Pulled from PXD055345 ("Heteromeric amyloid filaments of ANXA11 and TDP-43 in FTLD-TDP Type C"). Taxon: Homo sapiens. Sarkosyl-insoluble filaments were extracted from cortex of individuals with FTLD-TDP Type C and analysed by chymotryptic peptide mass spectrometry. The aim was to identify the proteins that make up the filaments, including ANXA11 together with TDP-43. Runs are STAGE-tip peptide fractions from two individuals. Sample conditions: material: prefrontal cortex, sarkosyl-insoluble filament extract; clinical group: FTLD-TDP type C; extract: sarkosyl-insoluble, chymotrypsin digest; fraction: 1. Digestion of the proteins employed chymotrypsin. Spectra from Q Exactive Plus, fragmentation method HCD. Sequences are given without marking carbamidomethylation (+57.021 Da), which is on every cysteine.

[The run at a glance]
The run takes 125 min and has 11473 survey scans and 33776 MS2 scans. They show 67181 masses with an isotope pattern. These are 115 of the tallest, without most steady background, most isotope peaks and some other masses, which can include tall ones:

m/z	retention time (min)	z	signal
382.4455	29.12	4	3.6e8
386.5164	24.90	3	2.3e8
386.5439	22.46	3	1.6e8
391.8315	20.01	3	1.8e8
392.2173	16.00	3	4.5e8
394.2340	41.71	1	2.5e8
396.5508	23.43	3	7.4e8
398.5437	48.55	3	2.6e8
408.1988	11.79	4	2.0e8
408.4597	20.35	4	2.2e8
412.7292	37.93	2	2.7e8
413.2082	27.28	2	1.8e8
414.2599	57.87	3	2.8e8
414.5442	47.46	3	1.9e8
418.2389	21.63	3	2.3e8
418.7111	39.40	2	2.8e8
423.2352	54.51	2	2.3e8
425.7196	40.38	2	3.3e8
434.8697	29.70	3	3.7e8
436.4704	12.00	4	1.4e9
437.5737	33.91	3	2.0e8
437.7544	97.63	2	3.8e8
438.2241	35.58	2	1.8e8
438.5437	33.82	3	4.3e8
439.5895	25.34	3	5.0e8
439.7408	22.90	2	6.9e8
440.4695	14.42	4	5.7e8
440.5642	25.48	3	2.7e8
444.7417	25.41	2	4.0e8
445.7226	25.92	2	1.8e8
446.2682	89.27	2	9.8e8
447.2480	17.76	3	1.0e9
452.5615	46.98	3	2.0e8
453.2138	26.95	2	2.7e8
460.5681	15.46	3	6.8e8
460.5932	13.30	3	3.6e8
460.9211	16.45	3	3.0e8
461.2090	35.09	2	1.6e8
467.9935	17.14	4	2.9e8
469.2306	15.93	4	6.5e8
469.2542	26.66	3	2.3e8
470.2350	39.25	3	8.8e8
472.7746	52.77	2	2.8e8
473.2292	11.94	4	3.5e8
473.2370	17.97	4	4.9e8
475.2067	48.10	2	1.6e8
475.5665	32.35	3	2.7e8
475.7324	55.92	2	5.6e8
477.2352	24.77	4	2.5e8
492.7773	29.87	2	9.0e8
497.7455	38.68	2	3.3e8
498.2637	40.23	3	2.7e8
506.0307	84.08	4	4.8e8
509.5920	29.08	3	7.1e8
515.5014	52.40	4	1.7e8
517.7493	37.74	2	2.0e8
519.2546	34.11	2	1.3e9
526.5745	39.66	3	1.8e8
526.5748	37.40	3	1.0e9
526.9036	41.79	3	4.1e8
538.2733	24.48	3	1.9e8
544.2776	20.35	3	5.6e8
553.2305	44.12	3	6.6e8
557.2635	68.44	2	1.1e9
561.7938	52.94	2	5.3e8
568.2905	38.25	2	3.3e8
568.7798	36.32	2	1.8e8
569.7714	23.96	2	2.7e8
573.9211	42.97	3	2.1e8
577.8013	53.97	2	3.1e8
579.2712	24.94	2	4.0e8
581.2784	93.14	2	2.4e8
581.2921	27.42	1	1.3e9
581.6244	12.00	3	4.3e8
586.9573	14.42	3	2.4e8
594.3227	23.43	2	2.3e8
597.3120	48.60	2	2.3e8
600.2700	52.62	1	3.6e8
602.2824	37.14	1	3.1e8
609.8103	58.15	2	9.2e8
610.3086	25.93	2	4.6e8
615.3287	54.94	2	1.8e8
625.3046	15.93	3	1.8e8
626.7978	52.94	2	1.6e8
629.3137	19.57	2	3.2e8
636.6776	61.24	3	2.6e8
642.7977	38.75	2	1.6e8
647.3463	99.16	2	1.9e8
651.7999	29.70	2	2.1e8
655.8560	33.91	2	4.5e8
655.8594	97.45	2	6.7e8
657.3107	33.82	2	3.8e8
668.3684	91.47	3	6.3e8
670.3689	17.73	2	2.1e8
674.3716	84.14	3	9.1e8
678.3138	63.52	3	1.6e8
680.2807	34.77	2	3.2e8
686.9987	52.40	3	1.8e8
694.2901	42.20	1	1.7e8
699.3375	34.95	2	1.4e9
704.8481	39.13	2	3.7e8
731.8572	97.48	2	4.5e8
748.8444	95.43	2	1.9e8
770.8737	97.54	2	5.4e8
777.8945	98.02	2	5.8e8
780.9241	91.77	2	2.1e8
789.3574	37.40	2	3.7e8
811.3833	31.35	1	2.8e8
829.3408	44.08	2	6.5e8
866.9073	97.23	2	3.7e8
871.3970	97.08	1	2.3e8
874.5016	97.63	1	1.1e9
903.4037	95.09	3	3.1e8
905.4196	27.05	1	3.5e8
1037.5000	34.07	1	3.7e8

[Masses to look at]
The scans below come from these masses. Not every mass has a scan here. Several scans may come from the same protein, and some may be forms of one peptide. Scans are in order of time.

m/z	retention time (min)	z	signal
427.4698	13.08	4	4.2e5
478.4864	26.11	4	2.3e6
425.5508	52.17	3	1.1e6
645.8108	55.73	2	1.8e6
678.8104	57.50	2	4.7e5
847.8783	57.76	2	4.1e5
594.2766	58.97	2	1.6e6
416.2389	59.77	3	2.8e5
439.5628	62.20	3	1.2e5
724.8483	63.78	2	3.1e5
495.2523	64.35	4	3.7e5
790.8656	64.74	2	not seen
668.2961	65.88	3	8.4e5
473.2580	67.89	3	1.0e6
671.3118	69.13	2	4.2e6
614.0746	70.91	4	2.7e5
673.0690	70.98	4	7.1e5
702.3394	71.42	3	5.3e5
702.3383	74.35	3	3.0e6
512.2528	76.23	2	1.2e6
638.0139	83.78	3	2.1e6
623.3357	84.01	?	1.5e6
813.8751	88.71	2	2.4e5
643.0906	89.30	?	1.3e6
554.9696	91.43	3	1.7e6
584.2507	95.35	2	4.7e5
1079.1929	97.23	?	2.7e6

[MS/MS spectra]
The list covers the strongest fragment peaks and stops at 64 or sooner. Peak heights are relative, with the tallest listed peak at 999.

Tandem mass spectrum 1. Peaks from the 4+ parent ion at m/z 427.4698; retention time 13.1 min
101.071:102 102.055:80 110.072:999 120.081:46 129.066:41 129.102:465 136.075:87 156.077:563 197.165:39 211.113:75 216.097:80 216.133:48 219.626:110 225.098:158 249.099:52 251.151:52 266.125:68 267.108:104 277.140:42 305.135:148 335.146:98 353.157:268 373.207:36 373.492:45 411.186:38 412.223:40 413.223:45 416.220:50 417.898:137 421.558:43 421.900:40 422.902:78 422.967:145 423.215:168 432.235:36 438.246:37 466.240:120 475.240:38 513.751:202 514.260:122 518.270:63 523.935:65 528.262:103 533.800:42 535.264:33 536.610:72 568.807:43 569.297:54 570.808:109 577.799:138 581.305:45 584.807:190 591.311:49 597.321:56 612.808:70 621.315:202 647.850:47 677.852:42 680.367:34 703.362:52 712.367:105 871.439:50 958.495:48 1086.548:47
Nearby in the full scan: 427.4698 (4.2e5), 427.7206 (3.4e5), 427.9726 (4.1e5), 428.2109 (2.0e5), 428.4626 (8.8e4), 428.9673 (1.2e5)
Top hit: HSQISKSRQELEQH
Estimated confidence: secure, 99%
From: Cytoplasmic dynein 1 heavy chain 1 (DYNC1H1, Q14204)
Fragment assignments: 110.07: immonium H, 156.08: y1, 353.16: b3, 513.75: y8++, 621.32: y10++, 423.22: prec-NH3++++, 225.10: b2, 422.97: prec-H2O++++, 577.80: y9++, 466.24: b4, 712.37: b12++, 267.11: y2-NH3, 101.07: immonium Q, 335.15: b3-H2O, 216.10: int. SQ, 102.06: immonium E, 612.81: y10-NH3++, 266.13: y2-H2O, 523.94: y13+++, 518.27: b9-NH3++, 703.36: b12-H2O++, 216.13: int. SK, 647.85: b11++, 277.14: b5++, 677.85: y11++, 438.25: a4, 432.24: b11+++, 535.26: b5-H2O

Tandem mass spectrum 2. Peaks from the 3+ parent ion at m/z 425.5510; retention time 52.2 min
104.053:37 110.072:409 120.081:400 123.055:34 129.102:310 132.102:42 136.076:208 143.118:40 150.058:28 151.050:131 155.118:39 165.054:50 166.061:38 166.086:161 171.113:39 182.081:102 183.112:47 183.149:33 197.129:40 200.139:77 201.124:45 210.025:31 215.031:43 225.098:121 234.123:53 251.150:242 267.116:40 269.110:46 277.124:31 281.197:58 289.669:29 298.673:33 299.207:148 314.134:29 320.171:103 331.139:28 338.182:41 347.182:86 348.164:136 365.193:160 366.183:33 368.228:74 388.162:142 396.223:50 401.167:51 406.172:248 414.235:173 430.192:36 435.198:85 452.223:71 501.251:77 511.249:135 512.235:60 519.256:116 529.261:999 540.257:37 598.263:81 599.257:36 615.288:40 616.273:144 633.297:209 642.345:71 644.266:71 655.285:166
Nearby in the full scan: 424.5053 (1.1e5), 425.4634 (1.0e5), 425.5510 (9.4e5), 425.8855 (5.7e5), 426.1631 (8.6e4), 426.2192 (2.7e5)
Top hit: KAVDDLNLHSY
Estimated confidence: secure, 99%
From: Cytoplasmic dynein 1 heavy chain 1 (DYNC1H1, Q14204)
Fragment assignments: 529.26: b5, 110.07: immonium H, 406.17: y3, 251.15: int. LH, 633.30: y5, 136.08: immonium Y, 414.24: b4, 365.19: int. NLH, 299.21: b3, 616.27: y5-NH3, 388.16: y3-H2O, 511.25: b5-H2O, 225.10: int. HS, 519.26: y4, 320.17: int. LHS-H2O, 182.08: y1, 200.14: b2, 642.35: b6, 452.22: int. NLHS, 512.24: b5-NH3, 281.20: b3-H2O, 401.17: int. AVDD, 396.22: b4-H2O, 183.11: b2-NH3, 269.11: y2, 338.18: int. LHS, 615.29: y5-H2O, 143.12: int. AV-CO, 171.11: int. AV

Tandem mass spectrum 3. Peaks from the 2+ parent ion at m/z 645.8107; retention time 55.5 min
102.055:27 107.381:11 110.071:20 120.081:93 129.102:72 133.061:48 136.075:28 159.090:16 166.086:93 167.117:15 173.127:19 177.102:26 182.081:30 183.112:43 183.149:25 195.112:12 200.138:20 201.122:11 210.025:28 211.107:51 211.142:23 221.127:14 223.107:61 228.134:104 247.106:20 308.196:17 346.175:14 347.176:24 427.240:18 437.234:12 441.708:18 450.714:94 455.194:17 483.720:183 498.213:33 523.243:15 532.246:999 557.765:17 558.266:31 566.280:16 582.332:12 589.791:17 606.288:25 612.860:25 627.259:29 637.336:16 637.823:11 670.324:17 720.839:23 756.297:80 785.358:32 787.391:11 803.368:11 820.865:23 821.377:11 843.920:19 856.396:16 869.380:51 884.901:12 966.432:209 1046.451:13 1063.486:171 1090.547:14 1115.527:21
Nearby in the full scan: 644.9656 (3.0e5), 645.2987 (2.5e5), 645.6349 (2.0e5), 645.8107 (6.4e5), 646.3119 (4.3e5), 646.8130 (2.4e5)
Top hit: LNPPIEECRY
Estimated confidence: secure, 99%
From: Cytoplasmic dynein 1 heavy chain 1 (DYNC1H1, Q14204)
Fragment assignments: 532.25: y8++, 966.43: y7, 483.72: y7++, 1063.49: y8, 228.13: b2, 756.30: y5, 869.38: y6, 211.11: b2-NH3, 498.21: y3, 785.36: int. PIEECR, 182.08: y1, 627.26: y4, 136.08: immonium Y, 102.06: immonium E, 183.15: int. PI-CO, 211.14: int. PI, 200.14: a2, 308.20: int. PPI, 566.28: int. PPIEE, 167.12: int. PP-CO, 523.24: y8-H2O++, 1046.45: y8-NH3, 195.11: int. PP

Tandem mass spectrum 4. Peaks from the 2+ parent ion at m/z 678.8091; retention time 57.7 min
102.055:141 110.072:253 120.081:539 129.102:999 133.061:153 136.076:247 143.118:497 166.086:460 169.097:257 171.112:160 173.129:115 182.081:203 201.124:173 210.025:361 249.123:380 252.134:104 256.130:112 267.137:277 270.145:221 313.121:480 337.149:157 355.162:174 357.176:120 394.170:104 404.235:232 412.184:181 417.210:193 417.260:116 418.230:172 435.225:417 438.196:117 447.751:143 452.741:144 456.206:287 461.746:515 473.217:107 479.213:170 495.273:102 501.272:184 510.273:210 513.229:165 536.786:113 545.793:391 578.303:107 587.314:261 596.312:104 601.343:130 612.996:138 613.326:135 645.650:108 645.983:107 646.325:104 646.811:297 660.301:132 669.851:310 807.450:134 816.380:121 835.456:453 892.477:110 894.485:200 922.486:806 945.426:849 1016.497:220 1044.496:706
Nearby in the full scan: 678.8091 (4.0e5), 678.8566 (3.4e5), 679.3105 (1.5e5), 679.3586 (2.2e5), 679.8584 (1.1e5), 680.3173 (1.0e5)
Top hit: GISSREGEEVM[Oxidation]F
Estimated confidence: secure, 99%
From: Cytoplasmic dynein 1 heavy chain 1 (DYNC1H1, Q14204)
Fragment assignments: 945.43: b9, 1044.50: b10, 120.08: immonium F, 143.12: a2, 313.12: y2, 166.09: y1, 249.12: y2-CH4SO, 646.81: prec-CH4SO++, 1016.50: a10, 501.27: b5, 412.18: y3, 171.11: b2, 102.06: immonium E, 816.38: b8, 473.22: b9++

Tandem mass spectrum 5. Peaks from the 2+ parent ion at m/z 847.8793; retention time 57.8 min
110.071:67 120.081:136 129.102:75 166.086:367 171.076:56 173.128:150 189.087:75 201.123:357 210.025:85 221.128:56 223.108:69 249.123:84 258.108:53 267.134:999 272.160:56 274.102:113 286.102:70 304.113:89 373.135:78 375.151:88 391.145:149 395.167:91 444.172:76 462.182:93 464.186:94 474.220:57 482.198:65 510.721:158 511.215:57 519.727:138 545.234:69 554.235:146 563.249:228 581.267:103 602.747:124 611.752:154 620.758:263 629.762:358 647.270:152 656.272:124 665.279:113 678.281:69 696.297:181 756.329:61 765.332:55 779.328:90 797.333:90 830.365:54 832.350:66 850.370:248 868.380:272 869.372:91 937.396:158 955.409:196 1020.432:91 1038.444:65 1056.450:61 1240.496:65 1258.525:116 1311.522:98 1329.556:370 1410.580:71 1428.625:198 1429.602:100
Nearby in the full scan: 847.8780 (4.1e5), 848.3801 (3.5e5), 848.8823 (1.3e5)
Top hit: EQHSVDTASTSDAVTF
Estimated confidence: secure, 99%
From: Cytoplasmic dynein 1 heavy chain 1 (DYNC1H1, Q14204)
Fragment assignments: 267.13: y2, 1329.56: b13, 166.09: y1, 629.76: b12++, 201.12: int. VT, 868.38: b8, 620.76: b12-H2O++, 850.37: b8-H2O, 563.25: b5-H2O, 1428.63: b14, 955.41: b9, 696.30: b6, 937.40: b9-H2O, 173.13: int. VT-CO, 391.15: int. STSD, 519.73: b10-H2O++, 120.08: immonium F, 656.27: b13-H2O++, 1258.53: b12, 274.10: int. SDA, 665.28: b13++, 581.27: b5, 464.19: b4-H2O, 395.17: b3, 797.33: b7, 779.33: b7-H2O, 304.11: int. TSD, 375.15: int. DTAS, 249.12: y2-H2O, 189.09: int. ST, 286.10: int. TSD-H2O, 678.28: b6-H2O, 110.07: immonium H, 1240.50: b12-H2O, 482.20: b4, 1038.44: b10-H2O, 756.33: b15-H2O++, 1056.45: b10, 272.16: int. AVT, 171.08: int. ST-H2O, 765.33: b15++, 258.11: b2

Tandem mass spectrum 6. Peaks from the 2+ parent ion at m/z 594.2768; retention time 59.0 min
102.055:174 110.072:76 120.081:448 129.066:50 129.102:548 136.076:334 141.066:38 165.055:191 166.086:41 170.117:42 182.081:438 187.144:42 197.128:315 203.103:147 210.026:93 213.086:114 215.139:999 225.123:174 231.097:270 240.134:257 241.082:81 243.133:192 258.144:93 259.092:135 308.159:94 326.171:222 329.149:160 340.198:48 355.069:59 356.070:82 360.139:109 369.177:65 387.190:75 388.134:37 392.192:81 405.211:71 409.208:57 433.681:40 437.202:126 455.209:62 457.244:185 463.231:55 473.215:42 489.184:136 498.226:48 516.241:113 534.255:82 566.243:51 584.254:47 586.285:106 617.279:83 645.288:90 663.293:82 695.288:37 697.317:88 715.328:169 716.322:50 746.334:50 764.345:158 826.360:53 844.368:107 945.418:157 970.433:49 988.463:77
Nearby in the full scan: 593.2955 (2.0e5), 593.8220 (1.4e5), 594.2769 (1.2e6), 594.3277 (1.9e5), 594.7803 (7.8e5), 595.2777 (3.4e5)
Top hit: ELTEEEKFY
Estimated confidence: secure, 99%
From: Cytoplasmic dynein 1 heavy chain 1 (DYNC1H1, Q14204)
Fragment assignments: 215.14: a2, 120.08: immonium F, 182.08: y1, 136.08: immonium Y, 231.10: int. TE, 240.13: int. EK-H2O, 326.17: b3-H2O, 243.13: b2, 457.24: y3, 102.06: a1, 225.12: b2-H2O, 715.33: y5, 329.15: y2, 945.42: y7, 203.10: int. TE-CO, 489.18: int. TEEE, 259.09: int. EE, 213.09: int. TE-H2O, 360.14: int. TEE, 844.37: y6, 586.29: y4, 258.14: int. EK, 697.32: y5-H2O, 534.26: int. EEKF, 241.08: int. EE-H2O, 988.46: b8-H2O, 405.21: int. EKF, 455.21: b4-H2O, 826.36: y6-H2O, 584.25: b5-H2O, 388.13: int. EEE

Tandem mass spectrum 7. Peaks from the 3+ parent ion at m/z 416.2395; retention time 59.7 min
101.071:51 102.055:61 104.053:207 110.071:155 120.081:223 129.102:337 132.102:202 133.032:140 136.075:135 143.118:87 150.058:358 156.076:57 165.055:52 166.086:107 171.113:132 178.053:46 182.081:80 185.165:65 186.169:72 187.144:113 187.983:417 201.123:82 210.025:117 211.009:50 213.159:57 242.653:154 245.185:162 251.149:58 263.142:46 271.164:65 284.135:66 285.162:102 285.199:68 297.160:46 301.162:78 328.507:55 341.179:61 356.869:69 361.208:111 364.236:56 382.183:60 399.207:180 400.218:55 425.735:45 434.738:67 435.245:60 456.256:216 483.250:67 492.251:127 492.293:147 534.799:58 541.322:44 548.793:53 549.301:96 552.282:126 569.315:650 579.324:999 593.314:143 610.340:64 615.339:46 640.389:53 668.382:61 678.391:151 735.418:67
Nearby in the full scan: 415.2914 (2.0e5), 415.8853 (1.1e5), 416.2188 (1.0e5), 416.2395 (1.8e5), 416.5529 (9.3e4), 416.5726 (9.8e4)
Top hit: QRNLGVSGRIF
Estimated confidence: secure, 99%
From: Cytoplasmic dynein 1 heavy chain 1 (DYNC1H1, Q14204)
Fragment assignments: 579.32: y5, 569.32: b5, 120.08: immonium F, 399.21: b3, 678.39: y6, 492.29: y4, 552.28: b5-NH3, 166.09: y1, 285.16: b2, 301.16: int. SGR, 735.42: y7, 668.38: b6, 382.18: b3-NH3, 640.39: a6, 101.07: a1, 541.32: a5

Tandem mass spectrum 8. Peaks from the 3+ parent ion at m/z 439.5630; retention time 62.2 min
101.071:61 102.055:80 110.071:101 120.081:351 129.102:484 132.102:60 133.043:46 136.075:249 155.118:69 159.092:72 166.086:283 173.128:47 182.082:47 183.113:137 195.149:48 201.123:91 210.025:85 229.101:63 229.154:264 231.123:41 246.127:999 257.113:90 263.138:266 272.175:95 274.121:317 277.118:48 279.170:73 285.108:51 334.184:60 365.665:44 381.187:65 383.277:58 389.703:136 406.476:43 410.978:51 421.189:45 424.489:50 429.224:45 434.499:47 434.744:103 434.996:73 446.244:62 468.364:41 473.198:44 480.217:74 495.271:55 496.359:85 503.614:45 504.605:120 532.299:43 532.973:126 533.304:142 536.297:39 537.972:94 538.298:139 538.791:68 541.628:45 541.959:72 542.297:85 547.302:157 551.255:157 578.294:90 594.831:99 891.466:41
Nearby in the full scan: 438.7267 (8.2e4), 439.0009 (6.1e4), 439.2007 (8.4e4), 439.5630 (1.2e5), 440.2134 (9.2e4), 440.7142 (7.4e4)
Top hit: KAHQANQLYPF
Estimated confidence: secure, 99%
From: Cytoplasmic dynein 1 heavy chain 1 (DYNC1H1, Q14204)
Fragment assignments: 120.08: immonium F, 166.09: y1, 263.14: y2, 136.08: immonium Y, 183.11: b2-NH3, 389.70: b7++, 110.07: immonium H, 381.19: b7-NH3++, 446.24: b8++, 101.07: immonium Q, 891.47: b8, 536.30: b5

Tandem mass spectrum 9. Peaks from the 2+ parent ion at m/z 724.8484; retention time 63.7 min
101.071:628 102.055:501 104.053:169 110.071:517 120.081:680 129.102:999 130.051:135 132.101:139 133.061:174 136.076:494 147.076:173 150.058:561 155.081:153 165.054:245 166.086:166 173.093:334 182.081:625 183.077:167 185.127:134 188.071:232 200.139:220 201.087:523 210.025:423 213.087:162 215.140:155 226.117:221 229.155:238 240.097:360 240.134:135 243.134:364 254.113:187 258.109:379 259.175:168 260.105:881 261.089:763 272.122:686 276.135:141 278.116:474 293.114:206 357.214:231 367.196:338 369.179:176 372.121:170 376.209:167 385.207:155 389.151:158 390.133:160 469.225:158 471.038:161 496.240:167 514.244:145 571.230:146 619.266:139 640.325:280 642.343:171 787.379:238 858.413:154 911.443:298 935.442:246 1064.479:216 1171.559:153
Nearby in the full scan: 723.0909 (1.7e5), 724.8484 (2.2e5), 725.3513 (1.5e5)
Top hit: EAALEEKSALEQM
Estimated confidence: secure, 99%
From: Cytoplasmic dynein 1 heavy chain 1 (DYNC1H1, Q14204)
Fragment assignments: 260.11: y2-H2O, 261.09: y2-NH3, 272.12: b3, 101.07: immonium Q, 150.06: y1, 201.09: b2, 102.06: a1, 278.12: y2, 367.20: b4-H2O, 173.09: a2, 911.44: b9-H2O, 935.44: y8, 1064.48: y9, 254.11: b3-H2O, 104.05: immonium M, 183.08: b2-H2O, 496.24: b5-H2O, 390.13: y3-NH3, 389.15: y3-H2O, 385.21: b4, 858.41: b8, 1171.56: b11, 514.24: b5

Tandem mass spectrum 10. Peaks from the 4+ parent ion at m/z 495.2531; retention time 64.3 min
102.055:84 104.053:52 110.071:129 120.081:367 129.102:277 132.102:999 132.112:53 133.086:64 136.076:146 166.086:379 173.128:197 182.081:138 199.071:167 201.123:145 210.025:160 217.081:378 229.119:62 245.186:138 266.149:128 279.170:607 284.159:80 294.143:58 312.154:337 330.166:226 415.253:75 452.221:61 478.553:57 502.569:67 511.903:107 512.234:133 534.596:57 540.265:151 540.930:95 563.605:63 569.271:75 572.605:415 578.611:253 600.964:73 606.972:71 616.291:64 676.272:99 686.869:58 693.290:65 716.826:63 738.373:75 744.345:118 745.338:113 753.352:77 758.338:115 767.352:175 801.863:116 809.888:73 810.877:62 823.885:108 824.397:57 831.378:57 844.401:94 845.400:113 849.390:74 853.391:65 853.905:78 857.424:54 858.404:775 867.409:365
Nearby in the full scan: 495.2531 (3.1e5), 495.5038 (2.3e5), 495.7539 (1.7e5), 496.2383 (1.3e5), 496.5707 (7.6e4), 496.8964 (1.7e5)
Top hit: ERTCEKVEERN[Deamidated]TISLL
Estimated confidence: favoured, 75%
Could also be: ERTCEKVEER[Deamidated]NTISLL [outside chance, 10%]
From: Cytoplasmic dynein 1 heavy chain 1 (DYNC1H1, Q14204)
Fragment assignments for the first candidate: 132.10: y1, 858.40: b14-H2O++, 867.41: b14++, 312.15: int. N[Deamidated]TI-H2O, 578.61: b14+++, 330.17: int. N[Deamidated]TI, 767.35: b12++, 245.19: y2, 512.23: b12+++ isotope, 511.90: b12+++, 676.27: b5, 102.06: a1, 415.25: int. TISL, 716.83: b11++, 452.22: b7++

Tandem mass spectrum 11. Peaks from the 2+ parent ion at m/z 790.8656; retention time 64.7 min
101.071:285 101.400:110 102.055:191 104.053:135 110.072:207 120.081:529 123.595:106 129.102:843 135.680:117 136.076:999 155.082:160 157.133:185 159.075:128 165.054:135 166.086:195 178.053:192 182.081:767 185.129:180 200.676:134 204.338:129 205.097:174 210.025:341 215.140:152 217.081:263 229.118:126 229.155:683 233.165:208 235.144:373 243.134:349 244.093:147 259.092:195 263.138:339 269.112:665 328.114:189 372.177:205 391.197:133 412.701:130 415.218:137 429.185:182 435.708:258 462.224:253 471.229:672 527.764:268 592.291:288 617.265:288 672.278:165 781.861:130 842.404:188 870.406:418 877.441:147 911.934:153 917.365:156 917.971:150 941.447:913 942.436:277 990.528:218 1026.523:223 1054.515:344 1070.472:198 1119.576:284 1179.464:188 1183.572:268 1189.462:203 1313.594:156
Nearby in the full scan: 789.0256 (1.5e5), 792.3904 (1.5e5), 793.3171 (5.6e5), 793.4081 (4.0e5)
Top hit: TRM[Oxidation]PDGPVALEESY
Estimated confidence: secure, 99%
From: Cytoplasmic dynein 1 heavy chain 1 (DYNC1H1, Q14204)
Fragment assignments: 136.08: immonium Y, 941.45: b9, 182.08: y1, 471.23: b9++, 269.11: y2, 870.41: b8, 1054.52: b10, 592.29: b11++, 617.27: b5, 1119.58: b11-CH4SO, 527.76: b10++, 1183.57: b11, 435.71: b8++, 462.22: b9-H2O++, 990.53: b10-CH4SO, 372.18: int. LEE, 102.06: immonium E, 104.05: immonium M, 781.86: prec-H2O++

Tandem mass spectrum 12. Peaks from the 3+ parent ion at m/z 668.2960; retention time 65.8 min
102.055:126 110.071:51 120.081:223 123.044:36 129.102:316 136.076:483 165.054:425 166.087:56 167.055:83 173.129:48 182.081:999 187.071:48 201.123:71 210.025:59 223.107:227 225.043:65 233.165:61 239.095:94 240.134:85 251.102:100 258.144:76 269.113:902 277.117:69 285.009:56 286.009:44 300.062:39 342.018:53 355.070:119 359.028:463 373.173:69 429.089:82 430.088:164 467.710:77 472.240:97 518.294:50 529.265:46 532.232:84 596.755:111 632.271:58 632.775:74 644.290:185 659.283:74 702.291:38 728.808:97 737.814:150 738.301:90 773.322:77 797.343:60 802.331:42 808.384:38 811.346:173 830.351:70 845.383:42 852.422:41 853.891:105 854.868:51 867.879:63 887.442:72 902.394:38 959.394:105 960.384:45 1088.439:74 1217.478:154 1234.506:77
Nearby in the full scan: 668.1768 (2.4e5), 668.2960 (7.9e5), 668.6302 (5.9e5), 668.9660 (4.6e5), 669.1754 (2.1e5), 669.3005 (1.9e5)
Top hit: KEDVGDEGEEEKEFISY
Estimated confidence: secure, 99%
From: Cytoplasmic dynein 1 heavy chain 1 (DYNC1H1, Q14204)
Fragment assignments: 182.08: y1, 269.11: y2, 136.08: immonium Y, 120.08: immonium F, 644.29: b6, 811.35: b14++, 1217.48: b11, 737.81: b13++, 102.06: immonium E, 959.39: b9, 251.10: y2-H2O, 728.81: b13-H2O++, 472.24: b4, 240.13: b2-H2O, 773.32: b7, 258.14: b2, 1088.44: b10, 201.12: int. IS, 830.35: b8, 277.12: int. EF, 373.17: b3, 867.88: b15++, 518.29: int. KEFI, 187.07: int. EG, 173.13: int. IS-CO, 529.27: b5, 902.39: b16-H2O++

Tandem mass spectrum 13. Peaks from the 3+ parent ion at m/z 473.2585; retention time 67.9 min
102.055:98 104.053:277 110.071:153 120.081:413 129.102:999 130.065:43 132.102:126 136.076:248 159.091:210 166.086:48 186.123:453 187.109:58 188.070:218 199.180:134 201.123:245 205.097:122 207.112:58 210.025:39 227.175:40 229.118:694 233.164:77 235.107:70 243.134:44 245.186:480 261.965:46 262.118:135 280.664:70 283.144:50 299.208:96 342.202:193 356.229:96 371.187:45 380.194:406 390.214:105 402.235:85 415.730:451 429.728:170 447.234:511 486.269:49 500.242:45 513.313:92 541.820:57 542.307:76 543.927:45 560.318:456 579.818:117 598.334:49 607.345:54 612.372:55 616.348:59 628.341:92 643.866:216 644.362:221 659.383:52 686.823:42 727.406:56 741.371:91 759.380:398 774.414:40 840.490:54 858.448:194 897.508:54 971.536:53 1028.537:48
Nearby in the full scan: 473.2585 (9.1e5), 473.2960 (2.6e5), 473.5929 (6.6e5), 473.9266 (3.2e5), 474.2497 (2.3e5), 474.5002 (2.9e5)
Top hit: MKRVEDVLGKGW
Estimated confidence: secure, 99%
From: Cytoplasmic dynein 1 heavy chain 1 (DYNC1H1, Q14204)
Fragment assignments: 447.23: y4, 560.32: y5, 380.19: b6++, 759.38: b6, 104.05: immonium M, 644.36: b5, 643.87: y11++, 159.09: immonium W, 858.45: b7, 429.73: b7++, 262.12: y2, 205.10: y1, 579.82: y10++, 390.21: y3, 102.06: immonium E, 299.21: int. LGK, 356.23: int. LGKG, 513.31: int. KRVE, 741.37: b6-H2O, 280.66: y5++, 607.35: b11++, 971.54: b8, 659.38: y6, 598.33: b11-H2O++, 486.27: b8++, 371.19: b6-H2O++, 500.24: int. RVED, 774.41: y7

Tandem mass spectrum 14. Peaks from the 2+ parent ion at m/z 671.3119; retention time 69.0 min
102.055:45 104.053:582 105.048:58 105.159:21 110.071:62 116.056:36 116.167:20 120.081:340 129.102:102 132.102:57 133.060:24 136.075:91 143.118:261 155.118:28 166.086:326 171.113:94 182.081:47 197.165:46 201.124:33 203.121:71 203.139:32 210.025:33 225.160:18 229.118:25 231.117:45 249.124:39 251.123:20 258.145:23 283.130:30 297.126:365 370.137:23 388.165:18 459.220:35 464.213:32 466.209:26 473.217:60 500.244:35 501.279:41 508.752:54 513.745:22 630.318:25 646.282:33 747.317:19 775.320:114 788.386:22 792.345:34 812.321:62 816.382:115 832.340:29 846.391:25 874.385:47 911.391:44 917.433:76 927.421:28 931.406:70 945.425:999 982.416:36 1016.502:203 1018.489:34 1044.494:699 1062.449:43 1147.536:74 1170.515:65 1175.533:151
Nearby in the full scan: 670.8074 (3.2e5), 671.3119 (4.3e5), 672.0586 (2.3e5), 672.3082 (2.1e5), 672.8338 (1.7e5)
Top hit: GISSREGEEVMF as its M+1 isotope
Estimated confidence: secure, 99%
From: Cytoplasmic dynein 1 heavy chain 1 (DYNC1H1, Q14204)
Fragment assignments: 945.43: b9, 1044.49: b10, 104.05: immonium M, 297.13: y2, 120.08: immonium F, 166.09: y1, 143.12: a2, 1016.50: a10, 1175.53: b11, 816.38: b8, 171.11: b2, 917.43: a9, 1147.54: a11, 203.12: int. VM-CO, 1170.52: y10, 473.22: b9++, 231.12: int. VM, 102.06: immonium E, 501.28: b5, 201.12: int. IS, 464.21: b9-H2O++, 927.42: b9-H2O, 630.32: b6, 229.12: int. EV, 258.15: b3, 513.75: b10-H2O++, 788.39: a8

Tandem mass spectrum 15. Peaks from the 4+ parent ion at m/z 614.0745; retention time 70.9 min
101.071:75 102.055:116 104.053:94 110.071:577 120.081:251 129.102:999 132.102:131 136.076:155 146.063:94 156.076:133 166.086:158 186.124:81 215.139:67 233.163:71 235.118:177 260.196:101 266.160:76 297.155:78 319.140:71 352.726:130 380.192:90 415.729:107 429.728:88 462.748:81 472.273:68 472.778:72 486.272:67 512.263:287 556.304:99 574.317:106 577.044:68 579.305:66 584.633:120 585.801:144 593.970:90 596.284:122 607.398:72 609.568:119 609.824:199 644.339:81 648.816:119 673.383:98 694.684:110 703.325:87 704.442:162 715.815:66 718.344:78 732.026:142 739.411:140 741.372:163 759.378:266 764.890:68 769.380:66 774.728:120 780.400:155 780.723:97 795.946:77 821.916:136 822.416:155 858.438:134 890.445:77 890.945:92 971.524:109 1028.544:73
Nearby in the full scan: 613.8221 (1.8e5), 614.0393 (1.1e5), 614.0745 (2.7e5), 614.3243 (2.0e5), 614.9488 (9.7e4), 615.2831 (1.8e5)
Top hit: MKRVEDVLGKGWENHVEGQKL as its M+1 isotope
Estimated confidence: secure, 99%
From: Cytoplasmic dynein 1 heavy chain 1 (DYNC1H1, Q14204)
Fragment assignments: 110.07: immonium H, 759.38: b6, 609.82: prec-NH3++++ isotope, 741.37: y13++, 822.42: b14++ isotope, 821.92: b14++, 858.44: b7, 132.10: y1, 648.82: y11++, 609.57: prec-NH3++++, 102.06: immonium E, 971.52: b8, 574.32: y5, 260.20: y2, 556.30: y5-H2O, 673.38: y6, 104.05: immonium M, 890.95: b15++ isotope, 380.19: b6++, 593.97: b15+++, 429.73: b7++, 644.34: b5, 462.75: y8++, 890.45: b15++, 101.07: immonium Q, 1028.54: b9, 764.89: b13++, 486.27: b8++

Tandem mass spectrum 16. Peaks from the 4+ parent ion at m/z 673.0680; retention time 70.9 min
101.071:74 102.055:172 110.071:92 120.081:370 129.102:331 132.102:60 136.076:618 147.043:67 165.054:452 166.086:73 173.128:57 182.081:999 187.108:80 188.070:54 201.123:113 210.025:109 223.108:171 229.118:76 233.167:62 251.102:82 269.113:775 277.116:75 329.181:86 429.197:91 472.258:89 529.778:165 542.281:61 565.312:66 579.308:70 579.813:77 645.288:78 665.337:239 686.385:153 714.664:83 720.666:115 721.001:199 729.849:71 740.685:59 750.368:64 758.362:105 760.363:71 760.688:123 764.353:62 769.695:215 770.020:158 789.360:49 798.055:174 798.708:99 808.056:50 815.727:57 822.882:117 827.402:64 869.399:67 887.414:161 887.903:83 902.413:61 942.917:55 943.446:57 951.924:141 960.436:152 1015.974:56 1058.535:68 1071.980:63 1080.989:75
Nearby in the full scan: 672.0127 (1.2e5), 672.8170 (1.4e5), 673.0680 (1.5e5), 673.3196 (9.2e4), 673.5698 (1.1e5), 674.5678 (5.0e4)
Top hit: VERSTLKEDVGDEGEEEKEFISY as its M+1 isotope
Estimated confidence: secure, 99%
From: Cytoplasmic dynein 1 heavy chain 1 (DYNC1H1, Q14204)
Fragment assignments: 182.08: y1, 269.11: y2, 136.08: immonium Y, 120.08: immonium F, 665.34: b12++, 769.70: b20+++, 721.00: b19+++ isotope, 102.06: immonium E, 529.78: b9++, 887.41: b16++, 686.39: b6, 951.92: b17++, 822.88: b15++, 720.67: b19+++, 201.12: a2, 758.36: b14++, 472.26: b4, 251.10: y2-H2O, 579.81: b10++ isotope, 229.12: b2, 277.12: int. EF, 729.85: b13++, 579.31: b10++, 1058.54: b9, 1071.98: b19-NH3++, 1015.97: b18++, 942.92: b17-H2O++

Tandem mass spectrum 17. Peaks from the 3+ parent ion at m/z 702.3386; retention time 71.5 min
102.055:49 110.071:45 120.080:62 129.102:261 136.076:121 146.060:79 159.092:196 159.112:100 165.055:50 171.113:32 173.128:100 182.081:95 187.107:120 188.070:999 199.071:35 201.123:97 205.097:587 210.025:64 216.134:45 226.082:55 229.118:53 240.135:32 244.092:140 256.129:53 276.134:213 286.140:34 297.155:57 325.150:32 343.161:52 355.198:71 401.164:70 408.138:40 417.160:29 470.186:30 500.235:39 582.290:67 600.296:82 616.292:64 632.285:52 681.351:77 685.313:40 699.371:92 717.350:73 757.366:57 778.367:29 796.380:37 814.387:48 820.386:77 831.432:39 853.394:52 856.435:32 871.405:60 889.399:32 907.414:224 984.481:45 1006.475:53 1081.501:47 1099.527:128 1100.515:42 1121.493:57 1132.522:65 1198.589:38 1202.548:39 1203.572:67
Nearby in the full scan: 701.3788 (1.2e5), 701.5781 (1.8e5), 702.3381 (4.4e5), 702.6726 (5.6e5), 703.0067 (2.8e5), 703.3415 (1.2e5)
Top hit: ENVKEVDGLDVSKEGTEAW
Estimated confidence: secure, 99%
From: Cytoplasmic dynein 1 heavy chain 1 (DYNC1H1, Q14204)
Fragment assignments: 205.10: y1, 907.41: y8, 276.13: y2, 159.09: immonium W, 244.09: b2, 1099.53: b10, 187.11: int. VS, 159.11: int. VS-CO, 201.12: int. EV-CO, 699.37: b6, 600.30: b5, 681.35: b6-H2O, 820.39: y7, 401.16: int. EVDG, 582.29: b5-H2O, 871.41: b8, 1121.49: y10, 226.08: b2-H2O, 229.12: int. EV, 1006.48: y9, 853.39: b8-H2O, 343.16: b3, 102.06: a1, 814.39: b7, 1081.50: b10-H2O, 984.48: b9, 216.13: int. SK, 1198.59: b11, 796.38: b7-H2O, 286.14: int. DGL, 889.40: y8-H2O, 171.11: int. GL, 325.15: b3-H2O, 417.16: int. EGTE

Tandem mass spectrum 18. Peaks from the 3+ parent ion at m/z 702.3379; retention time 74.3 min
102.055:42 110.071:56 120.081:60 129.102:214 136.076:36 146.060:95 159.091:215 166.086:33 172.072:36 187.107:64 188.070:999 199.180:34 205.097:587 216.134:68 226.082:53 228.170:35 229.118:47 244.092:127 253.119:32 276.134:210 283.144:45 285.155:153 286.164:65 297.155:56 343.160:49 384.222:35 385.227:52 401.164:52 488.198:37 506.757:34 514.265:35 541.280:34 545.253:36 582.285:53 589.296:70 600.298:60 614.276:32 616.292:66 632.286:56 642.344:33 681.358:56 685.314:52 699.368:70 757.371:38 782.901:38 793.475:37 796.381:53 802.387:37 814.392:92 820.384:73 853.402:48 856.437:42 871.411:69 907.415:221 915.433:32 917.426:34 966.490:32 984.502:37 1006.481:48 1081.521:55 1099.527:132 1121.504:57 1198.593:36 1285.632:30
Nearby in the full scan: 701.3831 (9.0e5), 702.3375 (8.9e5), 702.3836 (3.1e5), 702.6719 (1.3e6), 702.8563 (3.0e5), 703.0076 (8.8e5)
Same precursor as scan 17, but 3 min later. The peaks in common include scan 17's b10, b11, y1, y2, y7, y8, y9 and y10.
Top hit: ENVKEVDGLDVSKEGTEAW
Estimated confidence: secure, 99%
From: Cytoplasmic dynein 1 heavy chain 1 (DYNC1H1, Q14204)
Fragment assignments: 205.10: y1, 907.42: y8, 159.09: immonium W, 276.13: y2, 1099.53: b10, 244.09: b2, 814.39: b7, 820.38: y7, 699.37: b6, 871.41: b8, 216.13: int. SK, 187.11: int. VS, 600.30: b5, 1121.50: y10, 681.36: b6-H2O, 1081.52: b10-H2O, 226.08: b2-H2O, 796.38: b7-H2O, 582.29: b5-H2O, 401.16: int. EVDG, 343.16: b3, 1006.48: y9, 853.40: b8-H2O, 229.12: int. EV, 102.06: a1, 984.50: b9, 1198.59: b11, 228.17: int. VK, 915.43: b17++, 966.49: b9-H2O, 1285.63: b12

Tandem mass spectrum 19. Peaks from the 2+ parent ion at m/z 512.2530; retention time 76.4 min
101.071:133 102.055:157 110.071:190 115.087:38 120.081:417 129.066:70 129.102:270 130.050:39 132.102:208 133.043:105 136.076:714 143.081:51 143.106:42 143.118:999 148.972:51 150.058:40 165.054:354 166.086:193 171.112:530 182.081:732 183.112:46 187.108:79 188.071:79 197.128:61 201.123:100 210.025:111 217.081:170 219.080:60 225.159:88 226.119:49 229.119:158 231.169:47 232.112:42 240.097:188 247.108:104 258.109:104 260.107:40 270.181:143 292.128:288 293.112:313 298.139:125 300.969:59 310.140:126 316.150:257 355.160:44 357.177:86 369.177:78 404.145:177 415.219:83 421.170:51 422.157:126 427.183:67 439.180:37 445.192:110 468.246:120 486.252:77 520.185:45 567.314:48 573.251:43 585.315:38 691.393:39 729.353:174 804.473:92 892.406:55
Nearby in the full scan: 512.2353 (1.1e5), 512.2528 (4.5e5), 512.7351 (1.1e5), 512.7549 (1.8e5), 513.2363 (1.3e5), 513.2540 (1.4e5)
Top hit: GIVSEVEQY
Estimated confidence: secure, 99%
From: Cytoplasmic dynein 1 heavy chain 1 (DYNC1H1, Q14204)
Fragment assignments: 143.12: a2, 182.08: y1, 136.08: immonium Y, 171.11: b2, 293.11: y2-NH3, 292.13: y2-H2O, 316.15: int. VSE, 240.10: int. EQ-H2O, 217.08: int. SE, 229.12: int. EV, 102.06: immonium E, 270.18: b3, 101.07: immonium Q, 422.16: y3-NH3, 310.14: y2, 298.14: int. VSE-H2O, 468.25: b5-H2O, 445.19: int. SEVE, 258.11: int. EQ, 201.12: int. EV-CO, 357.18: int. VEQ, 415.22: int. VSEV, 187.11: int. VS, 486.25: b5, 421.17: y3-H2O, 567.31: b6-H2O, 585.32: b6, 439.18: y3

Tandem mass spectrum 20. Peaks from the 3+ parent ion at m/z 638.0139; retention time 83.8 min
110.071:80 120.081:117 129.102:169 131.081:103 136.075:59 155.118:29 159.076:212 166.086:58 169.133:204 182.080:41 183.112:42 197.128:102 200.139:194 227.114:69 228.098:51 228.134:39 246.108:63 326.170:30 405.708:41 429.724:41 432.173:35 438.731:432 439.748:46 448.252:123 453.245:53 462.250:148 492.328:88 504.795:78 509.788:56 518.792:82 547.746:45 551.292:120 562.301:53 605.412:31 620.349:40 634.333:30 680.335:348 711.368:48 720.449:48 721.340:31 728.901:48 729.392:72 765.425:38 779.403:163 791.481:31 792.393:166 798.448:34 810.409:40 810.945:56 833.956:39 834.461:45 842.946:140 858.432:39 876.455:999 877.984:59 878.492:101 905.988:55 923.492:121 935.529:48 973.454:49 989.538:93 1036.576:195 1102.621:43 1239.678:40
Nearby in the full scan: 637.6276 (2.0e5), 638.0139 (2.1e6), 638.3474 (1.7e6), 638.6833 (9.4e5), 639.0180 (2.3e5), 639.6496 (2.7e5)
Top hit: TGSADIKHLLPVETQRF
Estimated confidence: secure, 99%
From: Cytoplasmic dynein 1 heavy chain 1 (DYNC1H1, Q14204)
Fragment assignments: 876.46: y7, 438.73: y7++, 680.34: y5, 159.08: b2, 169.13: int. PV-CO, 1036.58: b10, 792.39: b8-H2O, 779.40: y6, 462.25: b9++, 923.49: b9, 551.29: y4, 120.08: immonium F, 131.08: a2, 197.13: int. PV, 989.54: y8, 492.33: int. IKHL, 518.79: b10++, 110.07: immonium H, 246.11: b3, 166.09: y1, 509.79: b10-H2O++, 905.99: y16++, 453.25: b9-H2O++, 228.10: b3-H2O, 1102.62: y9, 429.72: y7-H2O++, 405.71: b8++, 810.41: b8, 1239.68: y10, 620.35: y10++, 432.17: b5, 798.45: y13++, 326.17: int. PVE

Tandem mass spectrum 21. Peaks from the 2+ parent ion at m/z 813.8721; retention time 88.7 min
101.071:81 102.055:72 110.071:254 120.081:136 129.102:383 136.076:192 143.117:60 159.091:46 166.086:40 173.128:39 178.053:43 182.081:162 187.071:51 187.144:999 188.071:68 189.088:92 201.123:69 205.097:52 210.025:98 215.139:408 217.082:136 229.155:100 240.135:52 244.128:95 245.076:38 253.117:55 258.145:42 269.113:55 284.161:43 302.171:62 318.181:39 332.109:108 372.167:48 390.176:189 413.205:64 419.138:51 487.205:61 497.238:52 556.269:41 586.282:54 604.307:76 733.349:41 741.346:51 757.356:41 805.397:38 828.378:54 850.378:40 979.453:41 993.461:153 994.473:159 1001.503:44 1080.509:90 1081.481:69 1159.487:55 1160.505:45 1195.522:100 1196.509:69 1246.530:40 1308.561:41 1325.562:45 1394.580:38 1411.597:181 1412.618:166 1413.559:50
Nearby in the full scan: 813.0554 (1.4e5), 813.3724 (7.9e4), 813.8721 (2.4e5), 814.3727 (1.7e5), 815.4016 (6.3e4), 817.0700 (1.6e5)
Top hit: TLSEDSPYETLHSF as its M+1 isotope
Estimated confidence: secure, 99%
From: Cytoplasmic dynein 1 heavy chain 1 (DYNC1H1, Q14204)
Fragment assignments: 187.14: a2, 215.14: b2, 110.07: immonium H, 136.08: immonium Y, 390.18: y3, 1411.60: y12, 994.47: y8 isotope, 993.46: y8, 120.08: immonium F, 217.08: int. SE, 332.11: int. SED, 1195.52: y10, 189.09: int. SE-CO, 604.31: y5, 102.06: immonium E, 201.12: int. LS, 413.21: b4-H2O, 302.17: b3, 253.12: y2, 497.24: y8++, 419.14: int. SEDS, 372.17: y3-H2O, 284.16: b3-H2O, 733.35: y6, 166.09: y1, 173.13: int. LS-CO, 245.08: int. ED

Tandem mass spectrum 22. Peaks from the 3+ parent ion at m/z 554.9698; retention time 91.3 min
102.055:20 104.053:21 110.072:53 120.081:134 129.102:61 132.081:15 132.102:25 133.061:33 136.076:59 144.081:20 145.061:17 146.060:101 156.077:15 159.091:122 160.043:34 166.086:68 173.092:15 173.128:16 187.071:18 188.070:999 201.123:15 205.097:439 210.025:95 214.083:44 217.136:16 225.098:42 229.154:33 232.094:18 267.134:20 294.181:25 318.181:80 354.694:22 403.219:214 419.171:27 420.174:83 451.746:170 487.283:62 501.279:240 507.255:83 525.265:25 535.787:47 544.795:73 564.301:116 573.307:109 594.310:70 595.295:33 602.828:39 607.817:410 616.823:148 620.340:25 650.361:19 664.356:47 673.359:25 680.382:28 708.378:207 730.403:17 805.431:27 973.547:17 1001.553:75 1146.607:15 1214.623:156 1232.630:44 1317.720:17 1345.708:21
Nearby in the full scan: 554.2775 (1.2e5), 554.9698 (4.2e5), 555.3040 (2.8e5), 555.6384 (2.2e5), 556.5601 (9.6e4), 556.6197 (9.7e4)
Top hit: SHVRDLPPVSGSIIW
Estimated confidence: secure, 99%
From: Cytoplasmic dynein 1 heavy chain 1 (DYNC1H1, Q14204)
Fragment assignments: 205.10: y1, 607.82: b12-H2O++, 501.28: b9++, 403.22: b7++, 708.38: b6, 451.75: b8++, 1214.62: b12-H2O, 616.82: b12++, 159.09: immonium W, 564.30: b11-H2O++, 573.31: b11++, 318.18: y2, 1001.55: b9, 544.80: b10++, 110.07: immonium H, 535.79: b10-H2O++, 664.36: b13-H2O++, 1232.63: b12, 214.08: int. SGS-H2O, 225.10: b2, 595.30: b5, 680.38: a6, 805.43: b7, 525.27: int. PPVSGS, 294.18: int. PPV, 673.36: b13++, 354.69: b6++, 232.09: int. SGS, 145.06: int. SG, 173.13: int. SI-CO, 201.12: int. SI

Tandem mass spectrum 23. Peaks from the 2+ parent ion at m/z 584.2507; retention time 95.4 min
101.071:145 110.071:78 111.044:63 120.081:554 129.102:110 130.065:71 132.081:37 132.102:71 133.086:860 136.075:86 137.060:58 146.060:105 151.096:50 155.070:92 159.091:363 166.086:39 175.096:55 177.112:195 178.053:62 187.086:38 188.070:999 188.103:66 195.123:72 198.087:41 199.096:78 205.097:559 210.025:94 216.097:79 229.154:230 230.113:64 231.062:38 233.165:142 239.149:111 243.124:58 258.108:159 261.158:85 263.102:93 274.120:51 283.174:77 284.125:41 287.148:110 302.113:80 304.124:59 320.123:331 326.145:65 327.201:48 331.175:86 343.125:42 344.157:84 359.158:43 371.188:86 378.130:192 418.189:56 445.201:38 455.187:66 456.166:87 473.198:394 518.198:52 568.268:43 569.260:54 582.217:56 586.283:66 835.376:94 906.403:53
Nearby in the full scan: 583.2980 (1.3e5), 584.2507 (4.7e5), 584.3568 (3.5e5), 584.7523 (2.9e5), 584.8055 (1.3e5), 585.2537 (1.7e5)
Top hit: NTQEIFDDW
Estimated confidence: probable, 95%
From: Cytoplasmic dynein 1 heavy chain 1 (DYNC1H1, Q14204)
Fragment assignments: 205.10: y1, 120.08: immonium F, 473.20: b4, 159.09: immonium W, 320.12: y2, 378.13: int. FDD, 101.07: immonium Q, 456.17: b4-NH3, 344.16: b3, 302.11: y2-H2O, 216.10: b2, 188.10: a2, 586.28: b5, 455.19: b4-H2O, 326.15: b3-H2O, 582.22: y4, 569.26: b5-NH3, 568.27: b5-H2O, 359.16: int. TQE, 198.09: b2-H2O, 445.20: a4, 187.09: y1-H2O

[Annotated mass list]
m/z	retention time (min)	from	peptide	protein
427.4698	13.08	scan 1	HSQISKSRQELEQH	DYNC1H1
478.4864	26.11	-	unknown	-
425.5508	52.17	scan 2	KAVDDLNLHSY	DYNC1H1
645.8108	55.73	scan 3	LNPPIEECRY	DYNC1H1
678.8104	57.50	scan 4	GISSREGEEVM[Oxidation]F	DYNC1H1
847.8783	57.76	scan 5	EQHSVDTASTSDAVTF	DYNC1H1
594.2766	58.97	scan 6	ELTEEEKFY	DYNC1H1
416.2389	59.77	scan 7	QRNLGVSGRIF	DYNC1H1
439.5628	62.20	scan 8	KAHQANQLYPF	DYNC1H1
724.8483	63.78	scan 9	EAALEEKSALEQM	DYNC1H1
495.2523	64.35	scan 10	ERTCEKVEERN[Deamidated]TISLL (site uncertain)	DYNC1H1
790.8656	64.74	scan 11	TRM[Oxidation]PDGPVALEESY	DYNC1H1
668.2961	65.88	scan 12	KEDVGDEGEEEKEFISY	DYNC1H1
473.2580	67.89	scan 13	MKRVEDVLGKGW	DYNC1H1
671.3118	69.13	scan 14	GISSREGEEVMF as its M+1 isotope	DYNC1H1
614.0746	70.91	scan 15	MKRVEDVLGKGWENHVEGQKL as its M+1 isotope	DYNC1H1
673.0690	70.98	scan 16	VERSTLKEDVGDEGEEEKEFISY as its M+1 isotope	DYNC1H1
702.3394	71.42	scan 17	ENVKEVDGLDVSKEGTEAW	DYNC1H1
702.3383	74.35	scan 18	ENVKEVDGLDVSKEGTEAW	DYNC1H1
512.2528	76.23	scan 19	GIVSEVEQY	DYNC1H1
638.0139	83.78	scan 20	TGSADIKHLLPVETQRF	DYNC1H1
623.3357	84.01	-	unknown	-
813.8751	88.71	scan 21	TLSEDSPYETLHSF as its M+1 isotope	DYNC1H1
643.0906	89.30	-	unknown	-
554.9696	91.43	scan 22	SHVRDLPPVSGSIIW	DYNC1H1
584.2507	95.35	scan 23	NTQEIFDDW	DYNC1H1
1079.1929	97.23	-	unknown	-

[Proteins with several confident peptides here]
- Scans 1, 2, 3, 4, 5, 6, 7, 8, 9, 10, 11, 12, 13, 14, 15, 16, 17, 18, 19, 20, 21, 22 and 23: 21 peptides of Cytoplasmic dynein 1 heavy chain 1 (DYNC1H1, Q14204). These scans cover residues 53-65, 79-101, 139-152, 528-546, 636-650, 662-682, 694-702, 708-718, 767-777, 789-804, 883-893, 971-980, 1011-1019, 1024-1037, 1042-1050, 1143-1169, 1552-1568 and 1675-1686 of its 4646 residues.